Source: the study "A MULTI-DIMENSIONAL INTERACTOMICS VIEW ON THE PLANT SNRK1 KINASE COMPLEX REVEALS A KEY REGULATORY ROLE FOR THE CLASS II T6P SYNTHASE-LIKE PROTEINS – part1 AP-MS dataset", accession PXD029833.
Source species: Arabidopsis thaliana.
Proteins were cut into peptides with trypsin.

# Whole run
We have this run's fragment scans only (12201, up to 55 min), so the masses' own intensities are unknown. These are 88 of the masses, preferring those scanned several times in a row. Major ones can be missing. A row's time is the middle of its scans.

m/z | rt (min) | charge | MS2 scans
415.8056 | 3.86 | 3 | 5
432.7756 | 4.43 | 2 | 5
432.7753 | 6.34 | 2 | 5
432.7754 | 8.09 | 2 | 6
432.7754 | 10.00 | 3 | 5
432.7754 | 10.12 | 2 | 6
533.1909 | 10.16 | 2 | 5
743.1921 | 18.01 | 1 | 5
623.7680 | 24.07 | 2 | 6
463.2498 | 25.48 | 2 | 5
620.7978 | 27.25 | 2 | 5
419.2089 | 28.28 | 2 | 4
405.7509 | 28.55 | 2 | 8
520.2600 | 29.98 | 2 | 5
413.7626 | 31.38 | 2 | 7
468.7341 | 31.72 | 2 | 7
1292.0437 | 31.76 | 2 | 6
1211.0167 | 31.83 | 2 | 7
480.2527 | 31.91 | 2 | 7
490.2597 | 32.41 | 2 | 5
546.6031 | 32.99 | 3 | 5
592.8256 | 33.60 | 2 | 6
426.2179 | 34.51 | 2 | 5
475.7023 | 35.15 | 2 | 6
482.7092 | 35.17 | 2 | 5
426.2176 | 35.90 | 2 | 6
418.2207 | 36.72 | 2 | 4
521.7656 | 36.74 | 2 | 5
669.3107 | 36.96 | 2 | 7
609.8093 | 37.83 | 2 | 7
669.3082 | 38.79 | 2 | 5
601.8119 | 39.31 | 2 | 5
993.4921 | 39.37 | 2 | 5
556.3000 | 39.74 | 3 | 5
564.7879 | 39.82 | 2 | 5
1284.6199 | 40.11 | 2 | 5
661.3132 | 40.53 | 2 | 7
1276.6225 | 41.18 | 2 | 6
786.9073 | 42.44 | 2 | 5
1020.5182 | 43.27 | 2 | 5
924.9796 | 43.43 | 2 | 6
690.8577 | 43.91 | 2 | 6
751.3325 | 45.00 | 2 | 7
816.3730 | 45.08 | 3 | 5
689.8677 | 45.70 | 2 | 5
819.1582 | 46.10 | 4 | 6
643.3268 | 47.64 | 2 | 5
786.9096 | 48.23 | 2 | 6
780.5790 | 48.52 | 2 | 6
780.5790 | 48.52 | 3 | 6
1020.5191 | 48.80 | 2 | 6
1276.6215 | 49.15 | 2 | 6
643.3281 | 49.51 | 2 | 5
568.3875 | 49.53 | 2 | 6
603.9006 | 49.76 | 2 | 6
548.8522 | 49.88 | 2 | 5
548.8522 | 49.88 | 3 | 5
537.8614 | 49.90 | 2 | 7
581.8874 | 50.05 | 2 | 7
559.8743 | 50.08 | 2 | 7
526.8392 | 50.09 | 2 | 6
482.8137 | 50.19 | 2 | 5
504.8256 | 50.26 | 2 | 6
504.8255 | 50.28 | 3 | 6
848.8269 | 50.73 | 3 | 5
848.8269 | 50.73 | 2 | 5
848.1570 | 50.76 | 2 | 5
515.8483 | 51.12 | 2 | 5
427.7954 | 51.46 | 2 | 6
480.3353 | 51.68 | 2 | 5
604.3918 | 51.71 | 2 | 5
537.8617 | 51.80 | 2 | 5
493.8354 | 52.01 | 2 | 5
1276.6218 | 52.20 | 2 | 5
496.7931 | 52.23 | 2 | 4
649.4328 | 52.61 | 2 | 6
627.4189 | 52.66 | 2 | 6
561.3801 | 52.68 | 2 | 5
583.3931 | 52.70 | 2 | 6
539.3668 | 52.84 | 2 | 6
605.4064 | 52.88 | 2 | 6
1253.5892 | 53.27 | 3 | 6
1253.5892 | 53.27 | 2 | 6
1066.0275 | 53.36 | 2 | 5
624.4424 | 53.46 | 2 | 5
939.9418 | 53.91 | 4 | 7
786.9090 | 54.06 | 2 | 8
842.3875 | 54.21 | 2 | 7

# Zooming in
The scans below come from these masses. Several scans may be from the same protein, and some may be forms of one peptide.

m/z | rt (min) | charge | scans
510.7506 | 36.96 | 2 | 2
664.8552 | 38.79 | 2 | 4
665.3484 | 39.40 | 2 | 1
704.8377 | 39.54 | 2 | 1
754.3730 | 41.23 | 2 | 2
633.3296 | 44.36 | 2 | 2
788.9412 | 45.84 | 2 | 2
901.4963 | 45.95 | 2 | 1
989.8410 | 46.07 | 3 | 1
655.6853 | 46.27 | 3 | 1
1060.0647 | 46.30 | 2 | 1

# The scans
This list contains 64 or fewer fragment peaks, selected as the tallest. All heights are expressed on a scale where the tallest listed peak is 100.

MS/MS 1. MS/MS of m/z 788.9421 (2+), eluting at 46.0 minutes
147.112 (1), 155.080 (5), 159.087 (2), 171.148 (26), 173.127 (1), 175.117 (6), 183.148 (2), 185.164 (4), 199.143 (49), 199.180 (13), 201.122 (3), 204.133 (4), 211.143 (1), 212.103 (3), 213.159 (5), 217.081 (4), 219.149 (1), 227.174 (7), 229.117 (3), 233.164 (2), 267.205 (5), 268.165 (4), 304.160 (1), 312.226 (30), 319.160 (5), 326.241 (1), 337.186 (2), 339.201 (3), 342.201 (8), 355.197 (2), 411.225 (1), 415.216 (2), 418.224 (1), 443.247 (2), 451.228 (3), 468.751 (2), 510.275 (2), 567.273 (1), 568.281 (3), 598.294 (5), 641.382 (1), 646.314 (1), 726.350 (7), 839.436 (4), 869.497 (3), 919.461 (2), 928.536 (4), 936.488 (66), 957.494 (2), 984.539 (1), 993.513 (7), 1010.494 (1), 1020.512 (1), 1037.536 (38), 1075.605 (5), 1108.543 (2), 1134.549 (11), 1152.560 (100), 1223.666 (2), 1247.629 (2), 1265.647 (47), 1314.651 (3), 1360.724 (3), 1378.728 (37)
Fragment ions: 1152.560 (y9) | 936.488 (y7) | 199.143 (b2) | 1265.647 (y10) | 1037.536 (y8) | 1378.728 (y11) | 312.226 (b3) | 171.148 (a2) | 199.180 (int LI-CO) | 1134.549 (y9-H2O) | 342.201 (int LID) | 726.350 (y5) | 227.174 (int LI) | 175.117 (y1) | 598.294 (y4) | 213.159 (int VL) | 217.081 (int DT) | 839.436 (y6) | 185.164 (int VL-CO) | 451.228 (y3) | 201.122 (int ID-CO) | 229.117 (int ID) | 1360.724 (y11-H2O) | 339.201 (int PLQ) | 1247.629 (y10-H2O) | 919.461 (y7-NH3) | 468.751 (y7^2) | 443.247 (int LIDT) | 183.148 (int PL-CO) | 326.241 (int VLI) | 211.143 (int PL) | 304.160 (y2) | 1020.512 (y8-NH3) | 641.382 (b6)
Possible sequences:
1) VVLIDTPLQFFER (99%)
From: Alpha,alpha-trehalose-phosphate synthase [UDP-forming] 5 (TPS5, O23617)

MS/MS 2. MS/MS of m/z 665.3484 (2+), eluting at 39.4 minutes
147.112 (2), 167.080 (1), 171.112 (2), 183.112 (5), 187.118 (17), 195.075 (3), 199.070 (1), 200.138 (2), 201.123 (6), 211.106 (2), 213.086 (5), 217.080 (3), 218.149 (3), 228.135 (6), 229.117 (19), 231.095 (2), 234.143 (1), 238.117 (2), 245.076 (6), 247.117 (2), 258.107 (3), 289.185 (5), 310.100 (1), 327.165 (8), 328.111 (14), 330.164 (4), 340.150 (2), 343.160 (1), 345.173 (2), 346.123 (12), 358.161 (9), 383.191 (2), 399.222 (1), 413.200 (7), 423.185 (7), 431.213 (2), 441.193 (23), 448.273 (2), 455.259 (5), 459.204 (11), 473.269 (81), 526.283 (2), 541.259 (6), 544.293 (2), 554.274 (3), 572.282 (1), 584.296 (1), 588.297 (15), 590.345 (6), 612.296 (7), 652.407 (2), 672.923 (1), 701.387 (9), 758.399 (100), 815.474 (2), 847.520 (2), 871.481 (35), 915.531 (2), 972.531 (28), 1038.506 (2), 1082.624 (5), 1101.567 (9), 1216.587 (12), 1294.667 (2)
Fragment ions: 758.399 (y8) | 473.269 (y5) | 871.481 (y9) | 972.531 (y10) | 441.193 (b4-H2O) | 229.117 (b2) | 588.297 (y6) | 328.111 (int N[Deamidated]ET-H2O) | 346.123 (int N[Deamidated]ET) | 1216.587 (y12) | 459.204 (b4) | 701.387 (y7) | 358.161 (b3) | 1101.567 (y11) | 327.165 (int PSAA) | 413.200 (int LDPS) | 245.076 (int N[Deamidated]E) | 201.123 (a2) | 455.259 (y5-H2O) | 213.086 (int DP) | 289.185 (y3) | 330.164 (a3) | 554.274 (b5-H2O) | 217.080 (int N[Deamidated]E-CO) | 218.149 (y2) | 340.150 (b3-H2O) | 383.191 (int GLDP) | 544.293 (a5) | 147.112 (y1) | 211.106 (b2-H2O) | 231.095 (int ET) | 200.138 (y2-H2O) | 171.112 (int IG) | 431.213 (a4) | 399.222 (int IGLD) | 572.282 (b5)
Possible sequences:
1) LN[Deamidated]ETIGLDPSAAK (99%)
From: Alpha,alpha-trehalose-phosphate synthase [UDP-forming] 5 (TPS5, O23617)

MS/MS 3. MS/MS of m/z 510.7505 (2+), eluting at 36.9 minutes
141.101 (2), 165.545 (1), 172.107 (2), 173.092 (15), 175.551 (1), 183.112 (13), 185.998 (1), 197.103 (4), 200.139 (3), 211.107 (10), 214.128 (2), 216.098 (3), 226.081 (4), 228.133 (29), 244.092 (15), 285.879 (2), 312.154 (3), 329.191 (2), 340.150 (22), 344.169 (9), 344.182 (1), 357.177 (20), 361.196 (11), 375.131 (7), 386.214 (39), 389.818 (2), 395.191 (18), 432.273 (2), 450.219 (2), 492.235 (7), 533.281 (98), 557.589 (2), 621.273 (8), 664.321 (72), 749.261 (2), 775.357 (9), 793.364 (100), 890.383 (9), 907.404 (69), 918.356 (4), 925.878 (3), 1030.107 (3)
Fragment ions: 793.364 (y7) | 533.281 (y5) | 664.321 (y6) | 907.404 (y8) | 386.214 (y4) | 228.133 (b2) | 340.150 (b3-NH3) | 357.177 (b3) | 244.092 (int NE) | 173.092 (y2) | 361.196 (int FGR) | 211.107 (b2-NH3) | 775.357 (y7-H2O) | 890.383 (y8-NH3) | 492.235 (int MFGR) | 375.131 (int NEM) | 226.081 (int NE-H2O) | 216.098 (int NE-CO) | 200.139 (a2) | 329.191 (y3) | 214.128 (int GR)
Possible sequences:
1) INEMFGRPG (99%)
From: Alpha,alpha-trehalose-phosphate synthase [UDP-forming] 5 (TPS5, O23617)

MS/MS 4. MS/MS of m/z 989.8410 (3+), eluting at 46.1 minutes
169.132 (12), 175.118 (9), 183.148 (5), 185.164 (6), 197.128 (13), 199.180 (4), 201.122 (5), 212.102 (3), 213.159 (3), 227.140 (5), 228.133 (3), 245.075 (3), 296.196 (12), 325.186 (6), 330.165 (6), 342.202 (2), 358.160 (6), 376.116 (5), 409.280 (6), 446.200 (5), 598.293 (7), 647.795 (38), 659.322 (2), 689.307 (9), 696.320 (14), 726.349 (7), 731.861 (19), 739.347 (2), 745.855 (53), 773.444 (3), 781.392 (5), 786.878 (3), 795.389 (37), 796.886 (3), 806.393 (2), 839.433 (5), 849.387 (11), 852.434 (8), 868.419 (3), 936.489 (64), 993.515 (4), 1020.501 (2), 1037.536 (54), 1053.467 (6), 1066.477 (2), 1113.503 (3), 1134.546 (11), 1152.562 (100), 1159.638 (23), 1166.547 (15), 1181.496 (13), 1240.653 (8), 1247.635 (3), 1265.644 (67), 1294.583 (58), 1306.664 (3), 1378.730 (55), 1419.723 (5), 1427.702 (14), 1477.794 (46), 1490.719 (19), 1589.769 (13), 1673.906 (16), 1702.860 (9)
Relative to scan 1, the neutral mass is about 1390.63 Da heavier. The peaks in common include that scan's y4, y5, y6, y7, y8, y9, y10 and y11. Moved by the same mass: that scan's b2 to 1589.769 (b14 here), b3 to 1702.860 (b15 here).
Fragment ions: 1152.562 (y9) | 1265.644 (y10) | 936.489 (y7) | 1294.583 (b11) | 1378.730 (y11) | 1037.536 (y8) | 745.855 (b13^2) | 1477.794 (y12) | 647.795 (b11^2) | 795.389 (b14^2) | 1673.906 (y14) | 696.320 (b12^2) | 1427.702 (y24^2) | 1589.769 (b14) | 197.128 (int PV) | 169.132 (int PV-CO) | 296.196 (int PVV) | 849.387 (b7) | 1134.546 (y9-H2O) | 175.118 (y1) | 1702.860 (b15) | 598.293 (y4) | 726.349 (y5) | 185.164 (int VL-CO) | 358.160 (b3) | 330.165 (a3) | 325.186 (int QPV) | 409.280 (int PVVL) | 376.116 (int N[Deamidated]EM) | 446.200 (int PGYQ) | 839.433 (y6) | 201.122 (a2) | 213.159 (int VL) | 786.878 (b14-NH3^2) | 1247.635 (y10-H2O) | 245.075 (int N[Deamidated]E) | 1020.501 (y8-NH3) | 342.202 (int LID)
Possible sequences:
1) IN[Deamidated]EMFGRPGYQPVVLIDTPLQFFER (90%)
From: Alpha,alpha-trehalose-phosphate synthase [UDP-forming] 5 (TPS5, O23617)

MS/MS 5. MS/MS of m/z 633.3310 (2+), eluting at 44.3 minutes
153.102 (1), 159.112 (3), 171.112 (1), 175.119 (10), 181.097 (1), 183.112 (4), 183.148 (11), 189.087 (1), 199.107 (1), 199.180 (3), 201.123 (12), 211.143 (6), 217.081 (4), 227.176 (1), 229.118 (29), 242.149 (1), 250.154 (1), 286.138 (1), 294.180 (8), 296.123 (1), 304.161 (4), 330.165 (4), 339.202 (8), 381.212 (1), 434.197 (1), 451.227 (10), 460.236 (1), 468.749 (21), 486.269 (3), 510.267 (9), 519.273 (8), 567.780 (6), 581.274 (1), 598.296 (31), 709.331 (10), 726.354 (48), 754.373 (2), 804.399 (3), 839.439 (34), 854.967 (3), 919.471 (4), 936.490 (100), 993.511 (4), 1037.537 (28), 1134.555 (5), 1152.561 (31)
Relative to scan 1, this peptide measures about 311.22 Da lighter. Shared peaks include scan 1's y3, y4, y5, y6, y7, y7^2, y8 and y9. Moved by the same mass: that scan's b6 to 330.165 (b3 here).
Fragment ions: 936.490 (y7) | 726.354 (y5) | 839.439 (y6) | 598.296 (y4) | 1152.561 (y9) | 229.118 (b2) | 1037.537 (y8) | 468.749 (y7^2) | 201.123 (a2) | 183.148 (int PL-CO) | 709.331 (y5-NH3) | 175.119 (y1) | 451.227 (y3) | 510.267 (y8-H2O^2) | 519.273 (y8^2) | 339.202 (int PLQ) | 567.780 (y9-H2O^2) | 211.143 (int PL) | 1134.555 (y9-H2O) | 919.471 (y7-NH3) | 330.165 (b3) | 217.081 (int DT) | 304.161 (y2) | 486.269 (int PLQF) | 171.112 (int TP-CO) | 181.097 (int TP-H2O) | 581.274 (y4-NH3) | 199.107 (int TP) | 189.087 (int DT-CO) | 242.149 (int LQ) | 434.197 (y3-NH3) | 460.236 (y7-NH3^2)
Possible sequences:
1) IDTPLQFFER (99%)
From: Alpha,alpha-trehalose-phosphate synthase [UDP-forming] 5 (TPS5, O23617)

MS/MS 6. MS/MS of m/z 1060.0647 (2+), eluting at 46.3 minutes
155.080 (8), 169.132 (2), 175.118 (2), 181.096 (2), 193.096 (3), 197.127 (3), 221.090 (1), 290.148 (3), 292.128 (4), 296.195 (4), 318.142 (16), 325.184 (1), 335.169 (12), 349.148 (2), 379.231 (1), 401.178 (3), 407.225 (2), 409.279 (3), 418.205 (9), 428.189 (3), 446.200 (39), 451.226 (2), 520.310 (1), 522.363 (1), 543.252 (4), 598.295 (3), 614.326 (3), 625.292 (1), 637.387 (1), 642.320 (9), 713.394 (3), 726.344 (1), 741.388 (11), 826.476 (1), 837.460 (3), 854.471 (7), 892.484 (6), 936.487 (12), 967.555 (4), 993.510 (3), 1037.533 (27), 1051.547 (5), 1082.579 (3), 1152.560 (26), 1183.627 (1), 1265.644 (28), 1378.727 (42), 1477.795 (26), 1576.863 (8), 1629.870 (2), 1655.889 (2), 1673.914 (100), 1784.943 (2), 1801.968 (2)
Compared with scan 1, this peptide measures about 542.25 Da heavier. Shared peaks include scan 1's y1, y3, y4, y7, y8, y9, y10 and y11. Moved by the same mass: that scan's b2 to 741.388 (b7 here), b3 to 854.471 (b8 here), b6 to 1183.627 (b11 here).
Fragment ions: 1673.914 (y14) | 1378.727 (y11) | 446.200 (b4) | 1265.644 (y10) | 1037.533 (y8) | 1152.560 (y9) | 1477.795 (y12) | 318.142 (b3) | 936.487 (y7) | 741.388 (b7) | 418.205 (a4) | 642.320 (b6) | 155.080 (b2) | 1576.863 (y13) | 854.471 (b8) | 892.484 (y15-H2O^2) | 1051.547 (parent-NH3^2) | 543.252 (b5) | 296.195 (int PVV) | 292.128 (int YQ) | 967.555 (b9) | 409.279 (int PVVL) | 1082.579 (b10) | 713.394 (a7) | 290.148 (a3) | 598.295 (y4) | 197.127 (int PV) | 193.096 (int GY-CO) | 837.460 (y14^2) | 614.326 (a6) | 428.189 (b4-H2O) | 1801.968 (y15) | 1784.943 (y15-NH3) | 1655.889 (y14-H2O) | 175.118 (y1) | 169.132 (int PV-CO) | 349.148 (int GYQ) | 451.226 (y3) | 826.476 (a8) | 522.363 (int PVVLI) | 325.184 (int QPV) | 625.292 (b6-NH3) | 221.090 (int GY) | 637.387 (int PVVLID) | 1183.627 (b11)
Possible sequences:
1) PGYQPVVLIDTPLQFFER (99%)
From: Alpha,alpha-trehalose-phosphate synthase [UDP-forming] 5 (TPS5, O23617)

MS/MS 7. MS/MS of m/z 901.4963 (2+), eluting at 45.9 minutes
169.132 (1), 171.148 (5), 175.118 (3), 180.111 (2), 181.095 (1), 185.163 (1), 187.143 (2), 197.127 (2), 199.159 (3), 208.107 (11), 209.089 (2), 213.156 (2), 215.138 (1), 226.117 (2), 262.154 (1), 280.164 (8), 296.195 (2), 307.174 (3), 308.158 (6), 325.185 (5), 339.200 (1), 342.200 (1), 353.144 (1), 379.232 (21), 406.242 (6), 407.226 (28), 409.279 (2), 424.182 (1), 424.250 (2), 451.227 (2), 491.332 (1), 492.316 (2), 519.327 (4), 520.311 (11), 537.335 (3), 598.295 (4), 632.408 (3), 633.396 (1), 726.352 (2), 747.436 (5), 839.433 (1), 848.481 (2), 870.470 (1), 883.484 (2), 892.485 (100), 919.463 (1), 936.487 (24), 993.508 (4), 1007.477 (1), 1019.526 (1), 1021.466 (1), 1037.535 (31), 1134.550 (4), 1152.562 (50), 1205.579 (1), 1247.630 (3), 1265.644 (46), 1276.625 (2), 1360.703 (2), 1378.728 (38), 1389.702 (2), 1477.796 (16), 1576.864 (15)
Against scan 1, the neutral mass is about 225.11 Da heavier. The peaks in common include scan 1's y4, y5, y6, y7, y8, y9, y10 and y11. Moved by the same mass: that scan's b2 to 424.250 (b4 here), b3 to 537.335 (b5 here).
Fragment ions: 892.485 (parent-H2O^2) | 1152.562 (y9) | 1265.644 (y10) | 1378.728 (y11) | 1037.535 (y8) | 407.226 (b4-NH3) | 936.487 (y7) | 1477.796 (y12) | 1576.864 (y13) | 520.311 (b5-NH3) | 208.107 (b2-H2O) | 406.242 (b4-H2O) | 308.158 (b3-NH3) | 747.436 (b7-H2O) | 325.185 (b3) | 1134.550 (y9-H2O) | 519.327 (b5-H2O) | 598.295 (y4) | 307.174 (b3-H2O) | 175.118 (y1) | 1247.630 (y10-H2O) | 537.335 (b5) | 632.408 (b6-H2O) | 197.127 (int PV) | 726.352 (y5) | 296.195 (int PVV) | 209.089 (b2-NH3) | 451.227 (y3) | 226.117 (b2) | 424.250 (b4) | 409.279 (int PVVL) | 848.481 (b8-H2O) | 213.156 (int VL) | 1019.526 (y8-H2O) | 424.182 (int FFE) | 185.163 (int VL-CO) | 342.200 (int LID) | 169.132 (int PV-CO) | 339.200 (int PLQ) | 919.463 (y7-NH3) | 839.433 (y6) | 633.396 (b6-NH3)
Possible sequences:
1) QPVVLIDTPLQFFER (99%)
From: Alpha,alpha-trehalose-phosphate synthase [UDP-forming] 5 (TPS5, O23617)

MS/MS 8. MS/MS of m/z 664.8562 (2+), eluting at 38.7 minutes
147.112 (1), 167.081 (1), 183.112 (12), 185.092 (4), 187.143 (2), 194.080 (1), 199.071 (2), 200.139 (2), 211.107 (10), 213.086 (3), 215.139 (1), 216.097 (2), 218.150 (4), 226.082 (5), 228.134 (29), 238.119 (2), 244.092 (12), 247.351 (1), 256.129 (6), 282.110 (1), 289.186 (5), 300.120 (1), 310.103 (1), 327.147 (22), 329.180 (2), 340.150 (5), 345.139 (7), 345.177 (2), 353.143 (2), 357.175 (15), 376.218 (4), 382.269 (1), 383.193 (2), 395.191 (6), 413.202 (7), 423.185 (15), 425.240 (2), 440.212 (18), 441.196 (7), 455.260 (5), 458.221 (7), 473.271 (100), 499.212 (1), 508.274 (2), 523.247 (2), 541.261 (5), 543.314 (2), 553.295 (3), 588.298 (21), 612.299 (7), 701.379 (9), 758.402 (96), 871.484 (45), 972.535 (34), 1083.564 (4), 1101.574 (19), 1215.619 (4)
Against scan 2, the neutral mass is about 0.98 Da lighter. The peaks in common include scan 2's y3, y5, y6, y7, y8, y9, y10 and y11. Moved by the same mass: scan 2's b2 to 228.134, b3 to 357.175, b4 to 458.221, y12 to 1215.619.
Fragment ions: 473.271 (y5) | 758.402 (y8) | 871.484 (y9) | 972.535 (y10) | 228.134 (b2) | 588.298 (y6) | 1101.574 (y11) | 440.212 (b4-H2O) | 357.175 (b3) | 244.092 (int NE) | 211.107 (b2-NH3) | 701.379 (y7) | 441.196 (b4-NH3) | 345.139 (int NET) | 413.202 (int LDPS) | 458.221 (b4) | 256.129 (int PSA) | 289.186 (y3) | 340.150 (b3-NH3) | 455.260 (y5-H2O) | 226.082 (int NE-H2O) | 1083.564 (y11-H2O) | 185.092 (int PS) | 218.150 (y2) | 1215.619 (y12) | 376.218 (y4) | 553.295 (b5-H2O) | 213.086 (int DP) | 238.119 (int PSA-H2O) | 200.139 (a2) | 187.143 (int TI-CO) | 216.097 (int NE-CO) | 383.193 (int GLDP) | 329.180 (a3) | 147.112 (y1) | 300.120 (int DPS) | 215.139 (int TI) | 282.110 (int DPS-H2O) | 167.081 (int PS-H2O)
Possible sequences:
1) LNETIGLDPSAAK (99%)
From: Alpha,alpha-trehalose-phosphate synthase [UDP-forming] 5 (TPS5, O23617)

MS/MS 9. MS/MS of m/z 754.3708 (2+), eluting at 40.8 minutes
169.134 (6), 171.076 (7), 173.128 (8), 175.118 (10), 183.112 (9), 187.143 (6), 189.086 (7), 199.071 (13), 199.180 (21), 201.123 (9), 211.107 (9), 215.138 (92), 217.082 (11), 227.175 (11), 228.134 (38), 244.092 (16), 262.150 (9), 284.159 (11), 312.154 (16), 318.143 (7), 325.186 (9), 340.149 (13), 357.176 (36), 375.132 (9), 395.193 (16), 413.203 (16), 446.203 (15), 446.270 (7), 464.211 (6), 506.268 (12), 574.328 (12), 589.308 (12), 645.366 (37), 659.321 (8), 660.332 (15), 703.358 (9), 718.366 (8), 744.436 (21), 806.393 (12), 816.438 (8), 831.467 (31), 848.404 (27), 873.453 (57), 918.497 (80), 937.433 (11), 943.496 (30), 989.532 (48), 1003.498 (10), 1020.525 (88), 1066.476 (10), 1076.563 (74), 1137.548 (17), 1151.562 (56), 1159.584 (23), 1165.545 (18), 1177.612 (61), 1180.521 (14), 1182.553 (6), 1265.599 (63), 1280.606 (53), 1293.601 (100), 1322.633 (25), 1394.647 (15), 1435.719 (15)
Compared with scan 3, this peptide measures about 487.24 Da heavier. Recurring here: scan 3's b2 and b3. Moved by the same mass: that scan's y2 to 660.332 (y6 here), y3 to 816.438 (y7 here), y4 to 873.453 (y8 here), y5 to 1020.525 (y9 here), y6 to 1151.562 (y10 here).
Fragment ions: 1293.601 (b11) | 215.138 (y2) | 1020.525 (y9) | 1265.599 (a11) | 873.453 (y8) | 1151.562 (y10) | 1280.606 (y11) | 228.134 (b2) | 357.176 (b3) | 848.404 (b7) | 1165.545 (b10) | 1137.548 (a10) | 244.092 (int NE) | 1394.647 (y12) | 660.332 (y6) | 446.203 (int PGYQ) | 340.149 (b3-NH3) | 1003.498 (y9-NH3) | 211.107 (b2-NH3) | 375.132 (int NEM) | 325.186 (y3-H2O) | 816.438 (y7) | 318.143 (int PGY)
Possible sequences:
1) INEMFGRPGYQPV (99%)
From: Alpha,alpha-trehalose-phosphate synthase [UDP-forming] 5 (TPS5, O23617)

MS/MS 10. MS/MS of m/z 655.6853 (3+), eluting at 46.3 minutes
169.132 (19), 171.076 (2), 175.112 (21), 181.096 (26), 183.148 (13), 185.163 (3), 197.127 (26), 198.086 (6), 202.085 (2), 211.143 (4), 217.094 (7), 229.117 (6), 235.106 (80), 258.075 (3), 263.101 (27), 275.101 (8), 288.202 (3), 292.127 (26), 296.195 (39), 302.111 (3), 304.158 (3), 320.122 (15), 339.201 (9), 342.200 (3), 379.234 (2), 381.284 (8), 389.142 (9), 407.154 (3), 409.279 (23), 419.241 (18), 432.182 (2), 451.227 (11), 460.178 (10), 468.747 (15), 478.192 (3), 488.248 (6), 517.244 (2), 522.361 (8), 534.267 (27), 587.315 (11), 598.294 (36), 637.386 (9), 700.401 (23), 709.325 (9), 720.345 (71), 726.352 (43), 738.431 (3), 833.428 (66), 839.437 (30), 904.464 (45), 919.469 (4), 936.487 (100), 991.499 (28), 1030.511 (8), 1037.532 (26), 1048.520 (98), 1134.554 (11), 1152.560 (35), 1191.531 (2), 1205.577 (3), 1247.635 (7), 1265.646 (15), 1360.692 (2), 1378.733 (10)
Relative to scan 6, this peptide measures about 154.08 Da lighter. The peaks in common include scan 6's y3, y4, y7, y8, y9, y10 and y11. Shifted by that mass: that scan's b4 to 292.127 (b2 here), b6 to 488.248 (b4 here), b7 to 587.315 (b5 here), b8 to 700.401 (b6 here).
Fragment ions: 936.487 (y7) | 726.352 (y5) | 296.195 (int PVV) | 598.294 (y4) | 1152.560 (y9) | 839.437 (y6) | 1037.532 (y8) | 292.127 (b2) | 409.279 (int PVVL) | 700.401 (b6) | 1265.646 (y10) | 468.747 (y7^2) | 451.227 (y3) | 587.315 (b5) | 1134.554 (y9-H2O) | 1378.733 (y11) | 709.325 (y5-NH3) | 339.201 (int PLQ) | 637.386 (int PVVLID) | 522.361 (int PVVLI) | 275.101 (b2-NH3) | 1247.635 (y10-H2O) | 488.248 (b4) | 919.469 (y7-NH3) | 304.158 (y2) | 342.200 (int LID)
Possible sequences:
1) YQPVVLIDTPLQFFER (99%)
From: Alpha,alpha-trehalose-phosphate synthase [UDP-forming] 5 (TPS5, O23617)

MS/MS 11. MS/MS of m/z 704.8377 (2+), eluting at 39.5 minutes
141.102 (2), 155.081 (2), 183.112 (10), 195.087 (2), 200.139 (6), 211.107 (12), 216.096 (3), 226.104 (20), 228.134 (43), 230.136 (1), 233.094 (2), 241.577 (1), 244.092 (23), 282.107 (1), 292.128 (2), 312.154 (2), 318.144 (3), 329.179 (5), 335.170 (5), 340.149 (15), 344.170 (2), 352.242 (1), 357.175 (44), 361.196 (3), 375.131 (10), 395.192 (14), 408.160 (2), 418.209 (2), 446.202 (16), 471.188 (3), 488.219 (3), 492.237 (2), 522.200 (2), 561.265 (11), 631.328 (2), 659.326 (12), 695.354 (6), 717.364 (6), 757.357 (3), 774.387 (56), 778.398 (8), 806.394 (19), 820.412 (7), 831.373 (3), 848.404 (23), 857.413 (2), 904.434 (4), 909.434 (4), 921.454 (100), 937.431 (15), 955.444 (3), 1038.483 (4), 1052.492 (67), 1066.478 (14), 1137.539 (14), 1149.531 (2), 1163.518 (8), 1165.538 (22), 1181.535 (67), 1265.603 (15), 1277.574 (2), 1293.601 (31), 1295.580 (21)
Relative to scan 9, this peptide measures about 99.07 Da lighter. Recurring here: scan 9's b2, b3, b7, b10 and b11. Shifted by that mass: scan 9's y6 to 561.265 (y5 here), y7 to 717.364 (y6 here), y8 to 774.387 (y7 here), y9 to 921.454 (y8 here), y10 to 1052.492 (y9 here).
Fragment ions: 921.454 (y8) | 1052.492 (y9) | 1181.535 (y10) | 774.387 (y7) | 357.175 (b3) | 228.134 (b2) | 1293.601 (b11) | 848.404 (b7) | 244.092 (int NE) | 1165.538 (b10) | 1295.580 (y11) | 446.202 (y4-H2O) | 1265.603 (a11) | 340.149 (b3-NH3) | 1137.539 (a10) | 211.107 (b2-NH3) | 561.265 (y5) | 375.131 (int NEM) | 1163.518 (y10-H2O) | 820.412 (a7) | 200.139 (a2) | 717.364 (y6) | 329.179 (a3) | 904.434 (y8-NH3) | 757.357 (y7-NH3) | 488.219 (b4) | 361.196 (int FGR) | 216.096 (int NE-CO) | 471.188 (b4-NH3) | 318.144 (int PGY) | 831.373 (b7-NH3) | 1277.574 (y11-H2O) | 292.128 (int YQ) | 155.081 (int PG) | 492.237 (int MFGR) | 408.160 (int EMF) | 522.200 (int NEMF)
Possible sequences:
1) INEMFGRPGYQP (99%)
From: Alpha,alpha-trehalose-phosphate synthase [UDP-forming] 5 (TPS5, O23617)

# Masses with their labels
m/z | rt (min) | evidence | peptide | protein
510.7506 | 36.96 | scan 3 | INEMFGRPG | TPS5
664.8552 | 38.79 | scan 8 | LNETIGLDPSAAK | TPS5
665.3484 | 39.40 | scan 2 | LN[Deamidated]ETIGLDPSAAK | TPS5
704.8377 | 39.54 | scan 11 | INEMFGRPGYQP | TPS5
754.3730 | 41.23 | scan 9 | INEMFGRPGYQPV | TPS5
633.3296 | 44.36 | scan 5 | IDTPLQFFER | TPS5
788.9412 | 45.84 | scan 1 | VVLIDTPLQFFER | TPS5
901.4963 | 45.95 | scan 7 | QPVVLIDTPLQFFER | TPS5
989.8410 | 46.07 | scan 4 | IN[Deamidated]EMFGRPGYQPVVLIDTPLQFFER | TPS5
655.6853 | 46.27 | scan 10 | YQPVVLIDTPLQFFER | TPS5
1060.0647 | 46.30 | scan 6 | PGYQPVVLIDTPLQFFER | TPS5

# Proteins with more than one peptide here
- Scans 1, 2, 3, 4, 5, 6, 7, 8, 9, 10 and 11: 10 peptides of Alpha,alpha-trehalose-phosphate synthase [UDP-forming] 5 (TPS5, O23617). These scans cover residues 400-424 and 460-472 of its 862 residues.